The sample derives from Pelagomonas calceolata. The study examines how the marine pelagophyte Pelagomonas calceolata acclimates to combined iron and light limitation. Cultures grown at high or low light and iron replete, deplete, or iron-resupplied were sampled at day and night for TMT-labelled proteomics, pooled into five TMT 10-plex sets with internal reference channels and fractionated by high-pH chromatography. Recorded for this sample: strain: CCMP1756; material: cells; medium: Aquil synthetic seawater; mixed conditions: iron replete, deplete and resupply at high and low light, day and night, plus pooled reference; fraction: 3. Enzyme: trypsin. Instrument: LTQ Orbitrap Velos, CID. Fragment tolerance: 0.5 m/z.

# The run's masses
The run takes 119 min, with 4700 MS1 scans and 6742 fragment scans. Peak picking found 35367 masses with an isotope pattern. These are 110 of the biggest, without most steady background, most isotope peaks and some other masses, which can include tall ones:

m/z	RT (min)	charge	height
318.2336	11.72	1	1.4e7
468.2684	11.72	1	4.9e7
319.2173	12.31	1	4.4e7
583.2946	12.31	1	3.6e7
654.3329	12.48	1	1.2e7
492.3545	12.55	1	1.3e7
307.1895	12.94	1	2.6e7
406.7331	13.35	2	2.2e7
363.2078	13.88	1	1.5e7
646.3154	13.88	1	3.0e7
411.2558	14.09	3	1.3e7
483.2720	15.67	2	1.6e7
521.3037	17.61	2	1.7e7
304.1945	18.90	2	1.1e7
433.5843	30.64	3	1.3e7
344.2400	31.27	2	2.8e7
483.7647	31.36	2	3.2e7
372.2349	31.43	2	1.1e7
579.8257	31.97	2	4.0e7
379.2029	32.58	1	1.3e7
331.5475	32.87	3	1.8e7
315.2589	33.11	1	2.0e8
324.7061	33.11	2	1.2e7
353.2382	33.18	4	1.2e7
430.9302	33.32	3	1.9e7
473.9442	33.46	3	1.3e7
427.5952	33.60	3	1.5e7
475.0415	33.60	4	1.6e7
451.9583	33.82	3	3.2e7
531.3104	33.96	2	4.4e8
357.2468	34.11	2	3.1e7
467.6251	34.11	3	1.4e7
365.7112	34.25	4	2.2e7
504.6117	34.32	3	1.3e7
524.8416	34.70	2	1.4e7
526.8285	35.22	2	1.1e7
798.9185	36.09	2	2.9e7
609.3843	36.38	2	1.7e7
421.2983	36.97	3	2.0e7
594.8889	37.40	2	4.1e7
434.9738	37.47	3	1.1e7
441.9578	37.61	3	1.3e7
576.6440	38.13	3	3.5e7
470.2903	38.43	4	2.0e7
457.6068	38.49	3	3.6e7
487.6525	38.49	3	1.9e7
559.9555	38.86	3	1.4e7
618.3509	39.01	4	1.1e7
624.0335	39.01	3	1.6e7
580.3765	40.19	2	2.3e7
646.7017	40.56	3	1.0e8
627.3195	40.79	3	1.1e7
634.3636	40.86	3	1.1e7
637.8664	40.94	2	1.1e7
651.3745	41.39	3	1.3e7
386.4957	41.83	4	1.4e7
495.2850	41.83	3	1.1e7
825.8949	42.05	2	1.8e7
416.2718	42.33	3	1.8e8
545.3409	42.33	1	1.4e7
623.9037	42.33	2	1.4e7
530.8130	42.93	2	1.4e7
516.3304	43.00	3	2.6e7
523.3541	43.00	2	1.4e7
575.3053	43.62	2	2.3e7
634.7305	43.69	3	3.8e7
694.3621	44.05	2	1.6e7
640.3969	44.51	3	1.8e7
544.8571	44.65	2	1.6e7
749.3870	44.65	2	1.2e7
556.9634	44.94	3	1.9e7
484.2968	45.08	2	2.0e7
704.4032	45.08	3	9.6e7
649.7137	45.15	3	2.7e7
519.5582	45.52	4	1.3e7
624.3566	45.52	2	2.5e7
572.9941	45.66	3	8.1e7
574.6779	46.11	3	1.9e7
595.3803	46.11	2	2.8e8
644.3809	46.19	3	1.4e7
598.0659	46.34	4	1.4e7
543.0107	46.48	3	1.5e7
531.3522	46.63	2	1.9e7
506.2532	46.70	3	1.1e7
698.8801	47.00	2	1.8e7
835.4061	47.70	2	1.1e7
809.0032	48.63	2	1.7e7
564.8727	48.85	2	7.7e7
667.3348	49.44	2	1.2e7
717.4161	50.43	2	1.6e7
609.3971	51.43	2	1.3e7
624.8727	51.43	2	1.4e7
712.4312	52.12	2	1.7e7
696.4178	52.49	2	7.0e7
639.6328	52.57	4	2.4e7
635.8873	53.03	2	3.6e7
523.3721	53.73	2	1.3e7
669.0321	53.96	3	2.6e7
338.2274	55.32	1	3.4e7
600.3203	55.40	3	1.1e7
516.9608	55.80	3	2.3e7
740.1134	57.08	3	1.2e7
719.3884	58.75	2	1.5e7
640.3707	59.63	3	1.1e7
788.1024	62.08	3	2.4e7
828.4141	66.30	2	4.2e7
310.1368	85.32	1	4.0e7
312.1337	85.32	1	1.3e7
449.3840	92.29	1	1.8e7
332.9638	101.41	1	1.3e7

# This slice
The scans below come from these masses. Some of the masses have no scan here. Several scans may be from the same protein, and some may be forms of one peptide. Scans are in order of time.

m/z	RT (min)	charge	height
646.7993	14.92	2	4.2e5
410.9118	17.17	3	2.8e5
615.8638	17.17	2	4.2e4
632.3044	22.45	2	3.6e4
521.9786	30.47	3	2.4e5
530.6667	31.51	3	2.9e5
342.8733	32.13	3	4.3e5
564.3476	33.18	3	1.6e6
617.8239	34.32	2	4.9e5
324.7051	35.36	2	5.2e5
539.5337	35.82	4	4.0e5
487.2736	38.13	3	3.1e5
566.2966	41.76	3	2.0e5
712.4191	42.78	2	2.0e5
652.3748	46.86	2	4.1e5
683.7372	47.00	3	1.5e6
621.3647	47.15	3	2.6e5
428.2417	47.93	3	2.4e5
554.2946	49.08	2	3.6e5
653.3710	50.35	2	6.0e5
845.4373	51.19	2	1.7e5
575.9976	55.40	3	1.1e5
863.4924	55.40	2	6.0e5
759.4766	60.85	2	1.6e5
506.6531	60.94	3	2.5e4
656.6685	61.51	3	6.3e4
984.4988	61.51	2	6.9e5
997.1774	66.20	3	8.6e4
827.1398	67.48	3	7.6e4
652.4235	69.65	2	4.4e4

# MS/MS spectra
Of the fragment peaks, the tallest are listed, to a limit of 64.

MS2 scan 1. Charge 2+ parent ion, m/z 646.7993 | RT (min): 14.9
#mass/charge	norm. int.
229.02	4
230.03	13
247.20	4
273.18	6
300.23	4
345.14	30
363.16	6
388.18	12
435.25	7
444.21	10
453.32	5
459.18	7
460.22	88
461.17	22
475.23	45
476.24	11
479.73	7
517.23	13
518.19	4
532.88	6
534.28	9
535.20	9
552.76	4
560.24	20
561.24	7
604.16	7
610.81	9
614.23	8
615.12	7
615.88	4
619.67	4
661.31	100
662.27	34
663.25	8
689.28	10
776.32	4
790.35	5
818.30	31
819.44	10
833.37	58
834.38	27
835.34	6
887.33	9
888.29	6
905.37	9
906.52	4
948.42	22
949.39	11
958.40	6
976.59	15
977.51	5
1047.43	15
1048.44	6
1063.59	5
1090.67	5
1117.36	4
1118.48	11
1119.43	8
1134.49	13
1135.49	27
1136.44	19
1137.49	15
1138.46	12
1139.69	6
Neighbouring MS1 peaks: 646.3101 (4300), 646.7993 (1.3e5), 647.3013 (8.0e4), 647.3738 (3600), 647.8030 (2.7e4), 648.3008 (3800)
Annotation:
y4 388.18
y5 475.23
y7 661.31
y8 776.32
y9 833.37
y10 948.42
b1 345.14
b2 460.22
b3 517.23
b5 689.28
b6 818.30
b7 905.37
b9 1047.43
b10 1118.48
y3-NH3 300.23
b4-H2O 614.23
b7-H2O 887.33
b8-H2O 958.40
a6 790.35
b2+i 461.17
y5+i 476.24
b3+i 518.19
y7+i 662.27
b6+i 819.44
y9+i 834.38
b7-H2O+i 888.29
b7+i 906.52
y10+i 949.39
b9+i 1048.44
b10+i 1119.43
Top hit: (+229.16)-DDGDGESAAAR (firm, 99%)
Source protein: S1 motif domain-containing protein (PCAL00307_LOCUS4594, A0A7S3ZNT6)

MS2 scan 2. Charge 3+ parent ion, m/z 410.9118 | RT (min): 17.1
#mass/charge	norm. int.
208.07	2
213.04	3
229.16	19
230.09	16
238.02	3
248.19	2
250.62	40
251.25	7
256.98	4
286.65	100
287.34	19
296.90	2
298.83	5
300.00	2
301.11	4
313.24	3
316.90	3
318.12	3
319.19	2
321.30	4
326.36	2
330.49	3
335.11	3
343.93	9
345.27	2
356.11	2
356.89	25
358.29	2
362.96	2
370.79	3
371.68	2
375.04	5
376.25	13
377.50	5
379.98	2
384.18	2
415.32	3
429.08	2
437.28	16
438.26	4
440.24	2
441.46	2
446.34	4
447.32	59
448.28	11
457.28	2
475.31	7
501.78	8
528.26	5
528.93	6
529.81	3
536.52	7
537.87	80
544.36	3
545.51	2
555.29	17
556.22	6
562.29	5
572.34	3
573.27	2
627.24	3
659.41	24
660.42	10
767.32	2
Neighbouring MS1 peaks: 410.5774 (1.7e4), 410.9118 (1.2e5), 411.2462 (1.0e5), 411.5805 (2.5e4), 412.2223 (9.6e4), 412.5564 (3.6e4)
Annotation:
y1 376.25
y2 447.32
y3 562.29
y4 659.41
b1 301.11
b2 457.28
b2²⁺ 229.16
b3 572.34
b3²⁺ 286.65
b3-NH3 555.29
y2+i 448.28
b3-NH3+i 556.22
y4+i 660.42
Top hit: (+229.16)-ARDPDAK(+229.16) (good, 90%)
Source protein: S1 motif domain-containing protein (PCAL00307_LOCUS4594, A0A7S3ZNT6)

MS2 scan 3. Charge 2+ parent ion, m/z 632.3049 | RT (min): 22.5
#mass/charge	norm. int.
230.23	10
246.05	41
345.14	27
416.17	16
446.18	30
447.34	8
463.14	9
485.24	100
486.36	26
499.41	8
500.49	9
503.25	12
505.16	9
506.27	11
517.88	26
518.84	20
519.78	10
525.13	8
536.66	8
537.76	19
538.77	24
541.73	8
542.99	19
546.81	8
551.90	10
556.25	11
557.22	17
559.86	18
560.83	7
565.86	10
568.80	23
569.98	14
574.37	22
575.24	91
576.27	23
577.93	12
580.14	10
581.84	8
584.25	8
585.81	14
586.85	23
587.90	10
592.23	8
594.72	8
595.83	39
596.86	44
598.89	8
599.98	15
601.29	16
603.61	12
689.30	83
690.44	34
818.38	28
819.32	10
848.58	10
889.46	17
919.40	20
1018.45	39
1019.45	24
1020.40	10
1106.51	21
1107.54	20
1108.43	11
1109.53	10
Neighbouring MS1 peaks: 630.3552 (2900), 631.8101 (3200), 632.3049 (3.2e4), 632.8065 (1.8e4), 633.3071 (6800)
Annotation:
y2 246.05
y4 446.18
y5 575.24
y9 919.40
b1 345.14
b2 416.17
b3 503.25
b4 574.37
b5 689.30
b6 818.38
b7 889.46
b8 1018.45
b3-H2O 485.24
b4-H2O 556.25
y5-H2O or b4-NH3 557.22
y4+i 447.34
b3-H2O+i 486.36
y5+i 576.27
b5+i 690.44
b6+i 819.32
b8+i 1019.45
Top hit: (+229.16)-DASADEAEAR (firm, 99%)
Source protein: SAM domain-containing protein (PCAL00307_LOCUS6427, A0A7S3ZRA3)

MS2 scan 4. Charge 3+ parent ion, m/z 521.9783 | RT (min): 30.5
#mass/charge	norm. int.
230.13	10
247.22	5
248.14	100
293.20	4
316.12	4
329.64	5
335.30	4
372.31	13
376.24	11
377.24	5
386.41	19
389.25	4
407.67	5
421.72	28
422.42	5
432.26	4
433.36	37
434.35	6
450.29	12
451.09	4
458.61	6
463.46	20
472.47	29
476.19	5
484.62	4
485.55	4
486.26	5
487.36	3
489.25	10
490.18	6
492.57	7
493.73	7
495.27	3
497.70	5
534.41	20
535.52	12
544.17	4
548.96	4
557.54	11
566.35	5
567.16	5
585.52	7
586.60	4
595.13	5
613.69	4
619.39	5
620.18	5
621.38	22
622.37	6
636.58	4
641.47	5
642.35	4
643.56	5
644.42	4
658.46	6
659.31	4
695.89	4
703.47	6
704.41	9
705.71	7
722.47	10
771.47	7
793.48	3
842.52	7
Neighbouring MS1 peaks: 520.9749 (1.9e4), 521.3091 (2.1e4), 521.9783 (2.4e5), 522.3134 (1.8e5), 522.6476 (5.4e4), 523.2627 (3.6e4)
Annotation:
y1 376.24
y2 433.36
y3 534.41
y4 621.38
y5 722.47
y6 793.48
y8²⁺ 489.25
b5 658.46
b6 771.47
b7 842.52
b7²⁺ 421.72
b8²⁺ 472.47
b10²⁺ 566.35
y5-H2O 704.41
b8-H2O²⁺ 463.46
b10-H2O²⁺ 557.54
b6²⁺ or b1 386.41
y2+i 434.35
y4+i 622.37
Top hit: (+229.16)-RGSGAIATSTGK(+229.16) (firm, 99%)
Source protein: RNA helicase (PCAL00307_LOCUS9199, A0A7S4E6S7)

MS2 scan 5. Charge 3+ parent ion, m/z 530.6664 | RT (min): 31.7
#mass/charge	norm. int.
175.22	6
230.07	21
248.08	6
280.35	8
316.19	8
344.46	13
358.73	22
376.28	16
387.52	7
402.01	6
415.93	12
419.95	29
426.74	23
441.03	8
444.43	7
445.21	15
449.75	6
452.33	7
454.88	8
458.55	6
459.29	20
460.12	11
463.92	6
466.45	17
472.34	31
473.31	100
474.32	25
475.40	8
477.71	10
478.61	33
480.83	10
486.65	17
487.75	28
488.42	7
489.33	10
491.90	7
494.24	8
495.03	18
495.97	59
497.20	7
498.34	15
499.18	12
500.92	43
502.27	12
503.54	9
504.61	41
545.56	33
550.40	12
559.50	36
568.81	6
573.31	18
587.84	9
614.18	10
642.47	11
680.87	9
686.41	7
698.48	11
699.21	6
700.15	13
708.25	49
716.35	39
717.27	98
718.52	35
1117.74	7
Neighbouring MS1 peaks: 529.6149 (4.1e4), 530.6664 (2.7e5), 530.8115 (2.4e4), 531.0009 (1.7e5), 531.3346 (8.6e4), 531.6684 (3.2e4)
Annotation:
y1 376.28
y2 473.31
y8²⁺ 502.27
b2 716.35
b2²⁺ 358.73
b3²⁺ 387.52
b4²⁺ 415.93
b5²⁺ 459.29
b7 1117.74
b2-H2O 698.48
b6-H2O²⁺ 500.92
b7-H2O²⁺ 550.40
b7²⁺ or a1 559.50
y2+i 474.32
Top hit: (+229.16)-K(+229.16)EGGSTVPK(+229.16) (firm, 99%)
Source protein: PWWP domain-containing protein (PECAL_2P14730, A0A8J2WU54)

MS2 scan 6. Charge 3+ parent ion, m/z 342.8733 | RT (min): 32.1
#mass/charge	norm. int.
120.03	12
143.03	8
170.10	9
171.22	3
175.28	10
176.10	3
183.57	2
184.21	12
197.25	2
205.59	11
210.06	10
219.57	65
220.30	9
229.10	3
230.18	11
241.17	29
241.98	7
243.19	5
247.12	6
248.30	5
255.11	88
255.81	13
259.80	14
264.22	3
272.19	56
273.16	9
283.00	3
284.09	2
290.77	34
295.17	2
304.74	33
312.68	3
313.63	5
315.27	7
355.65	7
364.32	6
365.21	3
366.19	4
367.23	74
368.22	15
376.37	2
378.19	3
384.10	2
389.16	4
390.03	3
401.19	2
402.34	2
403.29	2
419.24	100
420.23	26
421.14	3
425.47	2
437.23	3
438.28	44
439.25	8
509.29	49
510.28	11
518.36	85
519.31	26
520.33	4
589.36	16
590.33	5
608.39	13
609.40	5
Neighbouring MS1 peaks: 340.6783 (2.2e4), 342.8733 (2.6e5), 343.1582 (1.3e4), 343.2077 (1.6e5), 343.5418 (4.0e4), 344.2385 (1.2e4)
Annotation:
y1 175.28
y2 272.19
y3 419.24
y4 518.36
y4²⁺ 259.80
y5 589.36
y5²⁺ 295.17
b1 367.23
b1²⁺ 184.21
b2 438.28
b2²⁺ 219.57
b3 509.29
b4 608.39
b4²⁺ 304.74
immonium F 120.03
b1+i 368.22
b2+i 439.25
b3+i 510.28
y4+i 519.31
y5+i 590.33
b4+i 609.40
Top hit: (+229.16)-HAAVFPR (firm, 99%)
Source protein: Uncharacterized protein (PECAL_1P05390, A0A8J2SB54)

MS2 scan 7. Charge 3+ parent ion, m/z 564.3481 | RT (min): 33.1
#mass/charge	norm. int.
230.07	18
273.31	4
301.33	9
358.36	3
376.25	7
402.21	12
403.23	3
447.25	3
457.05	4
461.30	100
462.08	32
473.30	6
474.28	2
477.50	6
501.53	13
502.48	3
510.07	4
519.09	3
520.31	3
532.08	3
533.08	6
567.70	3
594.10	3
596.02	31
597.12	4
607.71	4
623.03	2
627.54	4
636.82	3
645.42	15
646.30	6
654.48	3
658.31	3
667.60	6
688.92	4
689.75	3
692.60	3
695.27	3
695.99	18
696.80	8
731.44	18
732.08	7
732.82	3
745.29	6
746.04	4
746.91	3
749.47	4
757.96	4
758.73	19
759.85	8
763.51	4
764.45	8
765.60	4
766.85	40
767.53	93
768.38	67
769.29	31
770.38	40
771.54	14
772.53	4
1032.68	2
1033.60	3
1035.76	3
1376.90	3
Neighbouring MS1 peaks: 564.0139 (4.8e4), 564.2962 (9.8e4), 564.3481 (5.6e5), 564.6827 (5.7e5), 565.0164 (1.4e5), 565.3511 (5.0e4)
Annotation:
y1 376.25
y2 477.50
y4²⁺ 461.30
y5²⁺ 519.09
y7²⁺ 596.02
y8²⁺ 645.42
y9²⁺ 695.99
b1 301.33
b2 402.21
b3 501.53
b6 770.38
y1-H2O 358.36
a1 273.31
a3 473.30
b2+i 403.23
b3+i 502.48
b6+i 771.54
Top hit: (+229.16)-ATVGPDK(+229.16)STK(+229.16) (firm, 99%)
Source protein: PWWP domain-containing protein (PECAL_2P14730, A0A8J2WU54)

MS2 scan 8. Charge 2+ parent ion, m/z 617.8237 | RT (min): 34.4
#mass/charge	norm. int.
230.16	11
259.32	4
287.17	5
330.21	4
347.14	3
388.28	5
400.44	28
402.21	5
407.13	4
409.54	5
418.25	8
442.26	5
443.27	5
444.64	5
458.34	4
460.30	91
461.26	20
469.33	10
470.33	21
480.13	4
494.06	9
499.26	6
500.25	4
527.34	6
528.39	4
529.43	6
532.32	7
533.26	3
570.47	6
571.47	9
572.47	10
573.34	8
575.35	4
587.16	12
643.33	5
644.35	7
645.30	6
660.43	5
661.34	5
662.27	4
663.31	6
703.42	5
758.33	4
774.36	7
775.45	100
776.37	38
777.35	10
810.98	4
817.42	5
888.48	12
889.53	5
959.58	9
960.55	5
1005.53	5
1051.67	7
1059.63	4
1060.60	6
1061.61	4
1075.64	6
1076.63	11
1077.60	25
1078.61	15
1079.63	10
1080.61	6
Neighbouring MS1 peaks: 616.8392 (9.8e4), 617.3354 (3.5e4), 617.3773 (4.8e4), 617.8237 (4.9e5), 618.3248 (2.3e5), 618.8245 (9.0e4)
Annotation:
y3 347.14
y4 460.30
y5 575.35
y6 703.42
y7 817.42
b1 287.17
b2 418.25
b3 532.32
b4 660.43
b5 775.45
b6 888.48
b7 959.58
b8 1060.60
y3-NH3 330.21
y4-H2O 442.26
y4-NH3 443.27
b4-NH3 643.33
b5-NH3 758.33
y7-H2O²⁺ or b2-H2O 400.44
y4+i 461.26
b5+i 776.37
b6+i 889.53
b7+i 960.55
b8+i 1061.61
Top hit: (+229.16)-GMNQDIATR (firm, 99%)
Source protein: OBG-type G domain-containing protein (PCAL00307_LOCUS9969, A0A7S4E783)

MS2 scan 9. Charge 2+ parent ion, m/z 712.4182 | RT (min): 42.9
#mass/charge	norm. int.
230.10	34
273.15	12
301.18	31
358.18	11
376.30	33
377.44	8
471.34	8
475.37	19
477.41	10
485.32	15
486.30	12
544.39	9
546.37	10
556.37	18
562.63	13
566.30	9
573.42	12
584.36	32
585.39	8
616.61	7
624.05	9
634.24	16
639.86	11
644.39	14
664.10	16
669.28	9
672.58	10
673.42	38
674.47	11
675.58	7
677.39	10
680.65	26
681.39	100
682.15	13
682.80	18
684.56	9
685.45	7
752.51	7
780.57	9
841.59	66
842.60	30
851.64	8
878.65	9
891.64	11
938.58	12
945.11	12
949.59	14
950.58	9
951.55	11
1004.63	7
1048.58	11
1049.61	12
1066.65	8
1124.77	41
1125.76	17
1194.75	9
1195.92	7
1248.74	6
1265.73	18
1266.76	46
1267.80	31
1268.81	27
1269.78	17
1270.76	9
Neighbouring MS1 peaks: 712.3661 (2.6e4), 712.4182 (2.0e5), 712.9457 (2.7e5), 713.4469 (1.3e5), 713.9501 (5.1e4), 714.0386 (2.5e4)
Annotation:
y1 376.30
y2 475.37
y3 546.37
y5 780.57
y6 851.64
y7 938.58
y8 1066.65
y9²⁺ 562.63
b1 301.18
b2 358.18
b3 486.30
b4 573.42
b5 644.39
b8 949.59
b9 1048.58
y8-NH3 1049.61
b4-NH3 556.37
a1 273.15
y1+i 377.44
b8+i 950.58
Top hit: (+229.16)-AGQSASFAVK(+229.16) (firm, 99%)
Source protein: Elongation factor Tu, chloroplastic (PECAL_4P25000, A0A8J2X1R9)

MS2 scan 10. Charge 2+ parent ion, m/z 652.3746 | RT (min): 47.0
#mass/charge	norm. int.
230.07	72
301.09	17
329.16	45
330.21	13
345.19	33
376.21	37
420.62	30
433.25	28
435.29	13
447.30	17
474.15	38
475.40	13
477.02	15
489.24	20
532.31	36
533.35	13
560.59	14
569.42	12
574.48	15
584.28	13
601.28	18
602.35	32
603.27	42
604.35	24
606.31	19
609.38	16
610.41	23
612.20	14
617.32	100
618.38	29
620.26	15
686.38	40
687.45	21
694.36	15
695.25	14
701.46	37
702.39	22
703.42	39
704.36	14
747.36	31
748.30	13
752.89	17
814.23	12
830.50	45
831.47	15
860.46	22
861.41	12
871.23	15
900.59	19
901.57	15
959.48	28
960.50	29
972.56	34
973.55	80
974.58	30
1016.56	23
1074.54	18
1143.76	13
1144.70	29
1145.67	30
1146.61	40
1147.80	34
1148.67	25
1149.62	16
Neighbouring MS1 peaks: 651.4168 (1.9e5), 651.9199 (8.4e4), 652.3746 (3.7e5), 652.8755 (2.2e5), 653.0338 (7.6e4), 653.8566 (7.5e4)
Annotation:
y3 345.19
y4 474.15
y5 603.27
b3 489.24
b4 602.35
b5 701.46
b6 830.50
b7 959.48
b8 1016.56
b4-H2O 584.28
b6+i 831.47
Top hit: (+229.16)-GTTLVEEGLR (good, 90%)
Source protein: PABS domain-containing protein (PECAL_4P21680, A0A8J2X1I6)

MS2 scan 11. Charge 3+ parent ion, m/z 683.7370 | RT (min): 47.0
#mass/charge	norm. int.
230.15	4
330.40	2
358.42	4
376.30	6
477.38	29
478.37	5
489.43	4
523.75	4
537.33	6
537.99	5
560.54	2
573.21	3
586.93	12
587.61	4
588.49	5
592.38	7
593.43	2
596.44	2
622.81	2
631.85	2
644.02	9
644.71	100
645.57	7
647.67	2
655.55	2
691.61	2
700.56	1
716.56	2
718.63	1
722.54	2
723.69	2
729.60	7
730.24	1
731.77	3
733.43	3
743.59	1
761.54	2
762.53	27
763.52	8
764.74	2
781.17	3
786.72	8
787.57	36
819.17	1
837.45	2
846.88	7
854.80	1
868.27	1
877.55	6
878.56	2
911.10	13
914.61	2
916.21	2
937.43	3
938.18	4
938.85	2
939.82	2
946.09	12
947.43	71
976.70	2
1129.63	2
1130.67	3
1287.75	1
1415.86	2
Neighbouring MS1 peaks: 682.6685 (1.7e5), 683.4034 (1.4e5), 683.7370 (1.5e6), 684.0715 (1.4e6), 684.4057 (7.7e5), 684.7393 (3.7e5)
Annotation:
y1 376.30
y2 477.38
y3 592.38
y5 762.53
y6 877.55
y7 976.70
y9²⁺ 731.77
y10²⁺ 781.17
b4 588.49
b5 716.56
b6²⁺ 537.33
b7²⁺ 586.93
b8²⁺ 644.71
b10²⁺ 729.60
b11²⁺ 786.72
y2+i 478.37
y3+i 593.43
y5+i 763.52
y6+i 878.56
Top hit: (+229.16)-GAMVQK(+229.16)VDAVDTK(+229.16) (firm, 99%)
Source protein: NAD(P)-binding domain-containing protein (PCAL00307_LOCUS2133, A0A7S3ZL91)

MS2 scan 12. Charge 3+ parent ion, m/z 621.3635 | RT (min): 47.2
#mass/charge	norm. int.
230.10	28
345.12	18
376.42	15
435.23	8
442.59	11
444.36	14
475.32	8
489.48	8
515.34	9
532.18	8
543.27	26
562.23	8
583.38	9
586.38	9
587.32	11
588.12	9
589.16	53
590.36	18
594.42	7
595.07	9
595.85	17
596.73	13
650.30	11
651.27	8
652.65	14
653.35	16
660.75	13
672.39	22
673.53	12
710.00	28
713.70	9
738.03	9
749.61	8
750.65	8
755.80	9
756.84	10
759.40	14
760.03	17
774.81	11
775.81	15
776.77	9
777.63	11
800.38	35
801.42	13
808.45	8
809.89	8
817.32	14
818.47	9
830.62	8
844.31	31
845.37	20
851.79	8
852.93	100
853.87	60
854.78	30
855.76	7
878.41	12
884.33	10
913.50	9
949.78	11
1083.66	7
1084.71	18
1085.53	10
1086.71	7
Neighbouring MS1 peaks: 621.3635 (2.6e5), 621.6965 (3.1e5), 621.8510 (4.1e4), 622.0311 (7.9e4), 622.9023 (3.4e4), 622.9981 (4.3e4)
Annotation:
y6 878.41
y7²⁺ 475.32
y9²⁺ 595.85
y11²⁺ 710.00
y12²⁺ 759.40
b1 345.12
b3 543.27
b5 800.38
b6 913.50
b12²⁺ 844.31
y2-NH3 or a3 515.34
y2 or y8²⁺ 532.18
b4 or y4-H2O 672.39
b5+i 801.42
Top hit: (+229.16)-DVVEQIASTGTK(+229.16)R (firm, 99%)
Source protein: DUF7788 domain-containing protein (PECAL_6P15920, A0A8J2T2X7)

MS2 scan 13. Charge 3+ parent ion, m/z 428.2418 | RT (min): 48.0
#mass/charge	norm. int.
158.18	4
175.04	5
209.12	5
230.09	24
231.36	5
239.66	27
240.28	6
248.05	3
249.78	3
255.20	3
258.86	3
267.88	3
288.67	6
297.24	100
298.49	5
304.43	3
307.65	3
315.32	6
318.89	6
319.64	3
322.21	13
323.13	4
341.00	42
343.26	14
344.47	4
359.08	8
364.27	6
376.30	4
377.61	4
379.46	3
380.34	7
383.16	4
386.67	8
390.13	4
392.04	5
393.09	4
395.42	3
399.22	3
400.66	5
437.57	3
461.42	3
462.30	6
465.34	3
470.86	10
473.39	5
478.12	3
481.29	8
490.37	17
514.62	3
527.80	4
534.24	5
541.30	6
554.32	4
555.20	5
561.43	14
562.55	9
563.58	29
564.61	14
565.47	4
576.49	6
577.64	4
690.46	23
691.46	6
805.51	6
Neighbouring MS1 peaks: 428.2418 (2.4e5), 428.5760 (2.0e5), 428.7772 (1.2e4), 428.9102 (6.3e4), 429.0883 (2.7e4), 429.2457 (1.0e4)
Annotation:
y2 322.21
y3²⁺ 239.66
y4²⁺ 297.24
y7²⁺ 470.86
b1 343.26
b2 490.37
b3 561.43
b4 690.46
b5 805.51
b6²⁺ 481.29
y1-NH3 158.18
a1 315.32
b4+i 691.46
Top hit: (+229.16)-IFAEDRFR (good, 95%)
Source protein: Uncharacterized protein (PCAL00307_LOCUS20244, A0A7S4ED58)

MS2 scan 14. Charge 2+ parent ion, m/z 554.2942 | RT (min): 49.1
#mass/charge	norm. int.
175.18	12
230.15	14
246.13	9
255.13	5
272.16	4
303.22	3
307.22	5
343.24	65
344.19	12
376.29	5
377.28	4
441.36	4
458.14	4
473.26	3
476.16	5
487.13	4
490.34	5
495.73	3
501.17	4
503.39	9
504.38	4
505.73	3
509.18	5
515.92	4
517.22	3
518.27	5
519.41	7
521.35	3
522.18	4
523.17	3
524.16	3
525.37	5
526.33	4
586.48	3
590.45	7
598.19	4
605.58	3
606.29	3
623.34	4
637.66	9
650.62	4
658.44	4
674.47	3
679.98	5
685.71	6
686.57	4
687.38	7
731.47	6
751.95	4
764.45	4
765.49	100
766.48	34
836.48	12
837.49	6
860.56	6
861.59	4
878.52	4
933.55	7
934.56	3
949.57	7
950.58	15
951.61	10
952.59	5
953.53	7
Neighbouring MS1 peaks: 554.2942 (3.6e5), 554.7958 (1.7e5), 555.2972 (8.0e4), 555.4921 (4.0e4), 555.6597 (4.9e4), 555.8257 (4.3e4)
Annotation:
y1 175.18
y2 272.16
y3 343.24
b2 503.39
b5 836.48
b6 933.55
y4-NH3 441.36
y6 or b4 765.49
b5+i 837.49
b6+i 934.56
Top hit: (+229.16)-LC(+57.02)FDAPR (good, 95%)
Source protein: RNA helicase (PCAL00307_LOCUS9199, A0A7S4E6S7)

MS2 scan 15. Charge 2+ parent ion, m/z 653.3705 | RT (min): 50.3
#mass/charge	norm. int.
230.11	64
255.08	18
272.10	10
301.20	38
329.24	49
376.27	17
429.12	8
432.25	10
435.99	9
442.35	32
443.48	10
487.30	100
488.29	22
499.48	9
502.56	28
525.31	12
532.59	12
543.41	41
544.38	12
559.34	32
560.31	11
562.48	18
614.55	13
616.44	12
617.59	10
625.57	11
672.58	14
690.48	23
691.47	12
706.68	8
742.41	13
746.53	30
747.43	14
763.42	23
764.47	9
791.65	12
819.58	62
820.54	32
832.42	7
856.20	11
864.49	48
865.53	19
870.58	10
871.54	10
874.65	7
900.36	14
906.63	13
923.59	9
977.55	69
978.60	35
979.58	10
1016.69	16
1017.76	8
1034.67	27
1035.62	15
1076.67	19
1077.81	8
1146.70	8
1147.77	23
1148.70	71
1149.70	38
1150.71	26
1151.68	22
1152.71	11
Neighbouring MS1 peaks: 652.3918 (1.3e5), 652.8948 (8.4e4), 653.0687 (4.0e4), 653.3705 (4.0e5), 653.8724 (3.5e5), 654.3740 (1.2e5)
Annotation:
y2 272.10
y4 487.30
y5 616.44
y6 763.42
y7 864.49
y8 977.55
b1 329.24
b2 442.35
b3 543.41
b4 690.48
b5 819.58
b6 906.63
b7 1034.67
b3-H2O 525.31
b7-H2O 1016.69
a1 301.20
b2+i 443.48
y4+i 488.29
b3+i 544.38
b4+i 691.47
y6+i 764.47
b5+i 820.54
y7+i 865.53
y8+i 978.60
b7-H2O+i 1017.76
b7+i 1035.62
Top hit: (+229.16)-VLTFESQPR (firm, 99%)
Source protein: DUF7788 domain-containing protein (PECAL_6P15920, A0A8J2T2X7)

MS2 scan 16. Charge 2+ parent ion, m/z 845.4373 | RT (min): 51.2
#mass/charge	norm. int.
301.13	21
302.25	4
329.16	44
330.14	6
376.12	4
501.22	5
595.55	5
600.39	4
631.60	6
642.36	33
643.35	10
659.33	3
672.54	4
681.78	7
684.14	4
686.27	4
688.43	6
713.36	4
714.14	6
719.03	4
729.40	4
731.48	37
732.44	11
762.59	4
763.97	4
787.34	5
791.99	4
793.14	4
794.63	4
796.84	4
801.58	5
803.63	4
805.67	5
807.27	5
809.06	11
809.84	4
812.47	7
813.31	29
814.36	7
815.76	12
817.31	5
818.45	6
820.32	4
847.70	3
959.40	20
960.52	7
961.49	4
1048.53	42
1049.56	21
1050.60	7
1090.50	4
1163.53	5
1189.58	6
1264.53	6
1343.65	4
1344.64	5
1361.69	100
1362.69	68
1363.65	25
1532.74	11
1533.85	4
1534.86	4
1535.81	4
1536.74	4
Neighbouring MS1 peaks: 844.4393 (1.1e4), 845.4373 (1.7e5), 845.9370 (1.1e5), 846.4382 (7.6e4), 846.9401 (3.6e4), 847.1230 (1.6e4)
Annotation:
y5 501.22
y6 600.39
y7 731.48
y10 1048.53
y11 1163.53
y12 1264.53
y13 1361.69
b1 329.16
b4 642.36
b5 729.40
b7 959.40
b8 1090.50
b9 1189.58
y13-H2O 1343.65
y13-NH3 1344.64
a1 301.13
b4+i 643.35
y7+i 732.44
b7+i 960.52
y10+i 1049.56
y13+i 1362.69
Top hit: (+229.16)-VPTDSDDMVIAAAR (firm, 99%)
Source protein: DUF1995 domain-containing protein (PECAL_1P08020, A0A8J2SBH7)

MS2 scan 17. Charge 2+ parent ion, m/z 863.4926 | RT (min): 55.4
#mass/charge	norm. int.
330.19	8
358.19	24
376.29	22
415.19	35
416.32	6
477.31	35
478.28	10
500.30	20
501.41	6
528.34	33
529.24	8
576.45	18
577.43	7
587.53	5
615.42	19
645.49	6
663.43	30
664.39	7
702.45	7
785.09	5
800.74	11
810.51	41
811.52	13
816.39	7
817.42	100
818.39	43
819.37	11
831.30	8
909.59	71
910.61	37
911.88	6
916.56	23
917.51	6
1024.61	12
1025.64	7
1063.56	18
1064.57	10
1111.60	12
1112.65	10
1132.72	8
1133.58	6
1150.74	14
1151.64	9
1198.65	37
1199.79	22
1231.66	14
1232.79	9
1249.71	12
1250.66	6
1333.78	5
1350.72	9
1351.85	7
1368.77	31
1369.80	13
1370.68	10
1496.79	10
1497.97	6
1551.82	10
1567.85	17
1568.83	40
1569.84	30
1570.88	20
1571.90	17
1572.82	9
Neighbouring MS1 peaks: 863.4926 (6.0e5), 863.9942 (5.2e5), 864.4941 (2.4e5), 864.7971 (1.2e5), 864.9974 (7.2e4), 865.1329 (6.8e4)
Annotation:
y1 376.29
y2 477.31
y3 576.45
y4 663.43
y5 810.51
y6 909.59
y7 1024.61
y8 1111.60
y9 1198.65
y11 1368.77
b1 358.19
b2 415.19
b3 528.34
b4 615.42
b5 702.45
b6 817.42
b7 916.56
b8 1063.56
b9 1150.74
b10 1249.71
b11 1350.72
y4-H2O 645.49
b10-H2O 1231.66
b11-NH3 1333.78
a1 330.19
a3 500.30
a4 587.53
b2+i 416.32
y2+i 478.28
b3+i 529.24
y3+i 577.43
y4+i 664.39
y5+i 811.52
b6+i 818.39
y6+i 910.61
b7+i 917.51
y7+i 1025.64
b8+i 1064.57
y8+i 1112.65
b9+i 1151.64
y9+i 1199.79
b10-H2O+i 1232.79
b10+i 1250.66
b11+i 1351.85
y11+i 1369.80
Top hit: (+229.16)-QGISSDVFSVTK(+229.16) (firm, 99%)
Source protein: Uncharacterized protein (PECAL_6P12180, A0A8J2X3I0)

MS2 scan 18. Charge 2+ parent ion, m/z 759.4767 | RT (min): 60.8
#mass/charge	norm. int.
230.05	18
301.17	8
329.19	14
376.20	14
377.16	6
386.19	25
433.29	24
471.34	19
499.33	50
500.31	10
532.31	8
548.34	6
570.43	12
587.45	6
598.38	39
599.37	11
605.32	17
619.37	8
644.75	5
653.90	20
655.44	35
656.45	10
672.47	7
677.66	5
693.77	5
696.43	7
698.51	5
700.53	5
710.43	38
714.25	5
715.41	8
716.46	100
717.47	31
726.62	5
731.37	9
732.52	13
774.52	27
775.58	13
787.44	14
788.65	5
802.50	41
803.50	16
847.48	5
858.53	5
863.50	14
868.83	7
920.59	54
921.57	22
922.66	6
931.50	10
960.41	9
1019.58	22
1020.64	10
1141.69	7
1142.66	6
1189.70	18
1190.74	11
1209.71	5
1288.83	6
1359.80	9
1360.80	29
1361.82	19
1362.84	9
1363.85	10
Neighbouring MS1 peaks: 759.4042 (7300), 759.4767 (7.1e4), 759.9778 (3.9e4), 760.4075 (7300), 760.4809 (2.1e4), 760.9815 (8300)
Annotation:
y1 376.20
y2 433.29
y3 532.31
y4 619.37
y5 716.46
y6 863.50
y7 920.59
y8 1019.58
y10 1189.70
b1 329.19
b2 386.19
b3 499.33
b4 598.38
b5 655.44
b6 802.50
b10 1142.66
y5-H2O 698.51
a1 301.17
a3 471.34
a4 570.43
a6 774.52
b3+i 500.31
b4+i 599.37
b5+i 656.45
y5+i 717.47
b6+i 803.50
y7+i 921.57
y8+i 1020.64
y10+i 1190.74
Top hit: (+229.16)-VGLVGFPSVGK(+229.16) (firm, 99%)
Source protein: OBG-type G domain-containing protein (PCAL00307_LOCUS9969, A0A7S4E783)

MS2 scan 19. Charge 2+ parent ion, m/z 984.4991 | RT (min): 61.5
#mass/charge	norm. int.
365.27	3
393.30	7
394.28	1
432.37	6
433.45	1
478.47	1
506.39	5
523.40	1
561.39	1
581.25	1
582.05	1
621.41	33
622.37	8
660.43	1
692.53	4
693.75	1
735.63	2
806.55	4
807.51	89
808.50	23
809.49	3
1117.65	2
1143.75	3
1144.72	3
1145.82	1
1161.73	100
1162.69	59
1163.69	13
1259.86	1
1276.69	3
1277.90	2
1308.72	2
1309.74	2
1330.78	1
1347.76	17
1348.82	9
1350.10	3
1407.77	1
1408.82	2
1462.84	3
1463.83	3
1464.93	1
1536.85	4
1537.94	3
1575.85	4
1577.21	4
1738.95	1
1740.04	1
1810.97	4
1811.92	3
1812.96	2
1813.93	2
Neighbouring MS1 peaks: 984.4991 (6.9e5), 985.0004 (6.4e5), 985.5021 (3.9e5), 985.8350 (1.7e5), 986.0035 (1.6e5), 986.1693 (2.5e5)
Annotation:
y4 432.37
y5 561.39
y6 660.43
y10 1161.73
y11 1276.69
y12 1347.76
y13 1462.84
b1 393.30
b2 506.39
b3 621.41
b4 692.53
b9 1308.72
b10 1407.77
b11 1536.85
a1 365.27
a2 478.47
y7 or b5 807.51
b1+i 394.28
y4+i 433.45
b3+i 622.37
y10+i 1162.69
b9+i 1309.74
y12+i 1348.82
b10+i 1408.82
y13+i 1463.83
b11+i 1537.94
Top hit: (+229.16)-YLDADPQEFVEGTVR (firm, 99%)
Source protein: S1 motif domain-containing protein (PCAL00307_LOCUS4594, A0A7S3ZNT6)

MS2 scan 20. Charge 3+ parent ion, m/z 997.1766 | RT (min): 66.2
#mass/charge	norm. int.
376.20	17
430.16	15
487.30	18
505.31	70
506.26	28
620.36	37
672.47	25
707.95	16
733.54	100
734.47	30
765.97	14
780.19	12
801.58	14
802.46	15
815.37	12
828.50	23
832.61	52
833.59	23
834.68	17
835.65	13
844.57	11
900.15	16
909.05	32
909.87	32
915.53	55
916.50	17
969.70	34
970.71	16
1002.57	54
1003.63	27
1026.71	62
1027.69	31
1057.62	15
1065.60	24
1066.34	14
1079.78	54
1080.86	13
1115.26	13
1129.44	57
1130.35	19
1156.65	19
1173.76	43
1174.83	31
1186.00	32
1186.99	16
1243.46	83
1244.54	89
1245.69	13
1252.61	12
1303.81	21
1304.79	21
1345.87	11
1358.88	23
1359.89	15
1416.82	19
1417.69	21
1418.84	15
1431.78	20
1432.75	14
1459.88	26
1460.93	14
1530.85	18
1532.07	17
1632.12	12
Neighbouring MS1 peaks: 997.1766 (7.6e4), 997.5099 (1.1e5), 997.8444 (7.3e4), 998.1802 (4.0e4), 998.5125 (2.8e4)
Annotation:
y2 505.31
y3 620.36
y4 733.54
y5 832.61
y6 969.70
y7 1026.71
y8 1173.76
y10 1358.88
y11 1459.88
y12²⁺ 780.19
y21²⁺ 1252.61
b2 487.30
b4 672.47
b5 801.58
b6 915.53
b7 1002.57
b9 1156.65
b10 1303.81
b11 1431.78
b12 1530.85
b12²⁺ 765.97
b15²⁺ 909.05
b18²⁺ 1079.78
b19²⁺ 1129.44
b20²⁺ 1186.00
b21²⁺ 1243.46
b15-H2O²⁺ 900.15
y2+i 506.26
y4+i 734.47
y5+i 833.59
b6+i 916.50
y6+i 970.71
b7+i 1003.63
y7+i 1027.69
y8+i 1174.83
b10+i 1304.79
y10+i 1359.89
b11+i 1432.75
y11+i 1460.93
Top hit: (+229.16)-AWGQENSPGFQVTNAFGHVLDEK(+229.16) (firm, 99%)
Source protein: NAD(P)-binding domain-containing protein (PCAL00307_LOCUS2133, A0A7S3ZL91)

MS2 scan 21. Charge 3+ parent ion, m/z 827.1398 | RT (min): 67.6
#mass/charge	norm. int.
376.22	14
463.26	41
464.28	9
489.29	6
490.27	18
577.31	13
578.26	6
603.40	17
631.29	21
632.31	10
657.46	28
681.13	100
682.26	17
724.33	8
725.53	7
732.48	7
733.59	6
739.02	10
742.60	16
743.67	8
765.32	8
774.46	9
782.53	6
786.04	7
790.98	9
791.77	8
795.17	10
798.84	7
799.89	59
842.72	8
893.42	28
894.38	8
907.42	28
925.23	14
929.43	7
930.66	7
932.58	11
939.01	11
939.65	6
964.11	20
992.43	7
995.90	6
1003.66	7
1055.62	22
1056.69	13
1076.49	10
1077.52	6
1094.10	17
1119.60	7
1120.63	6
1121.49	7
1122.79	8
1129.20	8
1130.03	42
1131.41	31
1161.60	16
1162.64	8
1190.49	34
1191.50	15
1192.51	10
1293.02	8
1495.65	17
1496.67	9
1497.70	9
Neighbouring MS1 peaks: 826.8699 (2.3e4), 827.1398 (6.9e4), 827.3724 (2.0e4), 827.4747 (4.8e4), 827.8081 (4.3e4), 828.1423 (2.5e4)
Annotation:
y1 376.22
y3 490.27
y4 603.40
y5 732.48
y7 932.58
y8 1003.66
y9²⁺ 681.13
y11²⁺ 795.17
y13²⁺ 925.23
b4 631.29
b8 1119.60
b9²⁺ 739.02
b10²⁺ 774.46
b13²⁺ 939.01
y11-H2O²⁺ 786.04
y12-H2O²⁺ 842.72
b10-H2O²⁺ 765.32
b4+i 632.31
b8+i 1120.63
Top hit: (+229.16)-TQGDM(+15.99)ILDK(+229.16)ALSEIGGK(+229.16) (firm, 99%)
Source protein: hydroxymethylbilane synthase (PECAL_2P00370, A0A8J2WSW8)

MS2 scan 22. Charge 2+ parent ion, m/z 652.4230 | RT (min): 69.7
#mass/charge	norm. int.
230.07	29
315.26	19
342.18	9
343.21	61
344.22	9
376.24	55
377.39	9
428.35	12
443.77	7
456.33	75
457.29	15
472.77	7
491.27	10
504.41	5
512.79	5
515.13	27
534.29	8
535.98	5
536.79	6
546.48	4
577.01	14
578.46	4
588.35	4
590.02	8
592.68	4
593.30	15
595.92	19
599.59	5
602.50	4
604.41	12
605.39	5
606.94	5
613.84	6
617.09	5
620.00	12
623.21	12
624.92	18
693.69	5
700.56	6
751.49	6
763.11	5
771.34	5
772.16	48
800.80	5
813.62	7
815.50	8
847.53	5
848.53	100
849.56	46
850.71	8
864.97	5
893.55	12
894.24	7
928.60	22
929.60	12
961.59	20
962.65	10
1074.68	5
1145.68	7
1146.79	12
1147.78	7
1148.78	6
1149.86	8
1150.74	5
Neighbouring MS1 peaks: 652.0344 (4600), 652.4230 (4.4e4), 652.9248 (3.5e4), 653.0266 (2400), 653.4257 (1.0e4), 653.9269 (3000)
Annotation:
y1 376.24
y2 491.27
y3 604.41
y4 751.49
y5 848.53
y6 961.59
b1 343.21
b2 456.33
b4 700.56
b5 813.62
b6 928.60
a1 315.26
a2 428.35
y1+i 377.39
b2+i 457.29
y3+i 605.39
y5+i 849.56
b6+i 929.60
y6+i 962.65
Top hit: (+229.16)-LLPFLDK(+229.16) (firm, 99%)
Source protein: Uncharacterized protein (PCAL00307_LOCUS2328, A0A7S3ZLD1)

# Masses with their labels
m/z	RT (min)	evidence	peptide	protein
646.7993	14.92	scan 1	(+229.16)-DDGDGESAAAR	S1 motif domain-containing protein (A0A7S3ZNT6)
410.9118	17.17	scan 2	(+229.16)-ARDPDAK(+229.16)	S1 motif domain-containing protein (A0A7S3ZNT6)
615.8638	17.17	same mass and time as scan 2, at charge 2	(+229.16)-ARDPDAK(+229.16)	S1 motif domain-containing protein (A0A7S3ZNT6)
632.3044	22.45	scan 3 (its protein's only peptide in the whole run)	(+229.16)-DASADEAEAR	SAM domain-containing protein (A0A7S3ZRA3) (rests on one peptide)
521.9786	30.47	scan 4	(+229.16)-RGSGAIATSTGK(+229.16)	RNA helicase (A0A7S4E6S7)
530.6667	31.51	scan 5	(+229.16)-K(+229.16)EGGSTVPK(+229.16)	PWWP domain-containing protein (A0A8J2WU54)
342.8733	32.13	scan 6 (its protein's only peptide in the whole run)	(+229.16)-HAAVFPR	Uncharacterized protein (A0A8J2SB54) (rests on one peptide)
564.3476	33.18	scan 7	(+229.16)-ATVGPDK(+229.16)STK(+229.16)	PWWP domain-containing protein (A0A8J2WU54)
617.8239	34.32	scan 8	(+229.16)-GMNQDIATR	OBG-type G domain-containing protein (A0A7S4E783)
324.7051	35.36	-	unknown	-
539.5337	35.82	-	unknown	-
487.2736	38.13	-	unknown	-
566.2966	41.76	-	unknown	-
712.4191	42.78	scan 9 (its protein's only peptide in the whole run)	(+229.16)-AGQSASFAVK(+229.16)	Elongation factor Tu, chloroplastic (A0A8J2X1R9) (rests on one peptide)
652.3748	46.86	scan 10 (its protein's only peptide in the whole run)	(+229.16)-GTTLVEEGLR	PABS domain-containing protein (A0A8J2X1I6) (rests on one peptide)
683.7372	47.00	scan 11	(+229.16)-GAMVQK(+229.16)VDAVDTK(+229.16)	NAD(P)-binding domain-containing protein (A0A7S3ZL91)
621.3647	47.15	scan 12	(+229.16)-DVVEQIASTGTK(+229.16)R	DUF7788 domain-containing protein (A0A8J2T2X7)
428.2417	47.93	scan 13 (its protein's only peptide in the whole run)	(+229.16)-IFAEDRFR	Uncharacterized protein (A0A7S4ED58) (rests on one peptide)
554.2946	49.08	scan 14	(+229.16)-LC(+57.02)FDAPR	RNA helicase (A0A7S4E6S7)
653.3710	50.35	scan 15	(+229.16)-VLTFESQPR	DUF7788 domain-containing protein (A0A8J2T2X7)
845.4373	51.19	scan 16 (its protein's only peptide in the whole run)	(+229.16)-VPTDSDDMVIAAAR	DUF1995 domain-containing protein (A0A8J2SBH7) (rests on one peptide)
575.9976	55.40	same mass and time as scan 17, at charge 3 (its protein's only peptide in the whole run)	(+229.16)-QGISSDVFSVTK(+229.16)	Uncharacterized protein (A0A8J2X3I0) (rests on one peptide)
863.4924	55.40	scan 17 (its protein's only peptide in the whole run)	(+229.16)-QGISSDVFSVTK(+229.16)	Uncharacterized protein (A0A8J2X3I0) (rests on one peptide)
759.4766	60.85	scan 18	(+229.16)-VGLVGFPSVGK(+229.16)	OBG-type G domain-containing protein (A0A7S4E783)
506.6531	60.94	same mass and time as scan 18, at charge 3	(+229.16)-VGLVGFPSVGK(+229.16)	OBG-type G domain-containing protein (A0A7S4E783)
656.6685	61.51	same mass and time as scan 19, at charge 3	(+229.16)-YLDADPQEFVEGTVR	S1 motif domain-containing protein (A0A7S3ZNT6)
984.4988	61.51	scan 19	(+229.16)-YLDADPQEFVEGTVR	S1 motif domain-containing protein (A0A7S3ZNT6)
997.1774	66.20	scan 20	(+229.16)-AWGQENSPGFQVTNAFGHVLDEK(+229.16)	NAD(P)-binding domain-containing protein (A0A7S3ZL91)
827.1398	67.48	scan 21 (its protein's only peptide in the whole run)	(+229.16)-TQGDM(+15.99)ILDK(+229.16)ALSEIGGK(+229.16)	hydroxymethylbilane synthase (A0A8J2WSW8) (rests on one peptide)
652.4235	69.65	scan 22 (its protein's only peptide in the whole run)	(+229.16)-LLPFLDK(+229.16)	Uncharacterized protein (A0A7S3ZLD1) (rests on one peptide)

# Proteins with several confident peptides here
- Scans 1, 2 and 19: 3 peptides of S1 motif domain-containing protein (PCAL00307_LOCUS4594, A0A7S3ZNT6). These scans cover residues 182-196, 272-282 and 284-290 of its 343 residues.
- Scans 4 and 14: 2 peptides of RNA helicase (PCAL00307_LOCUS9199, A0A7S4E6S7). These scans cover residues 190-196 and 575-586 of its 591 residues.
- Scans 5 and 7: 2 peptides of PWWP domain-containing protein (PECAL_2P14730, A0A8J2WU54). These scans cover residues 266-274 and 361-370 of its 586 residues.
- Scans 8 and 18: 2 peptides of OBG-type G domain-containing protein (PCAL00307_LOCUS9969, A0A7S4E783). These scans cover residues 68-78 and 201-209 of its 370 residues.
- Scans 11 and 20: 2 peptides of NAD(P)-binding domain-containing protein (PCAL00307_LOCUS2133, A0A7S3ZL91). These scans cover residues 99-111 and 191-213 of its 300 residues.
- Scans 12 and 15: 2 peptides of DUF7788 domain-containing protein (PECAL_6P15920, A0A8J2T2X7). These scans cover residues 332-344 and 384-392 of its 606 residues.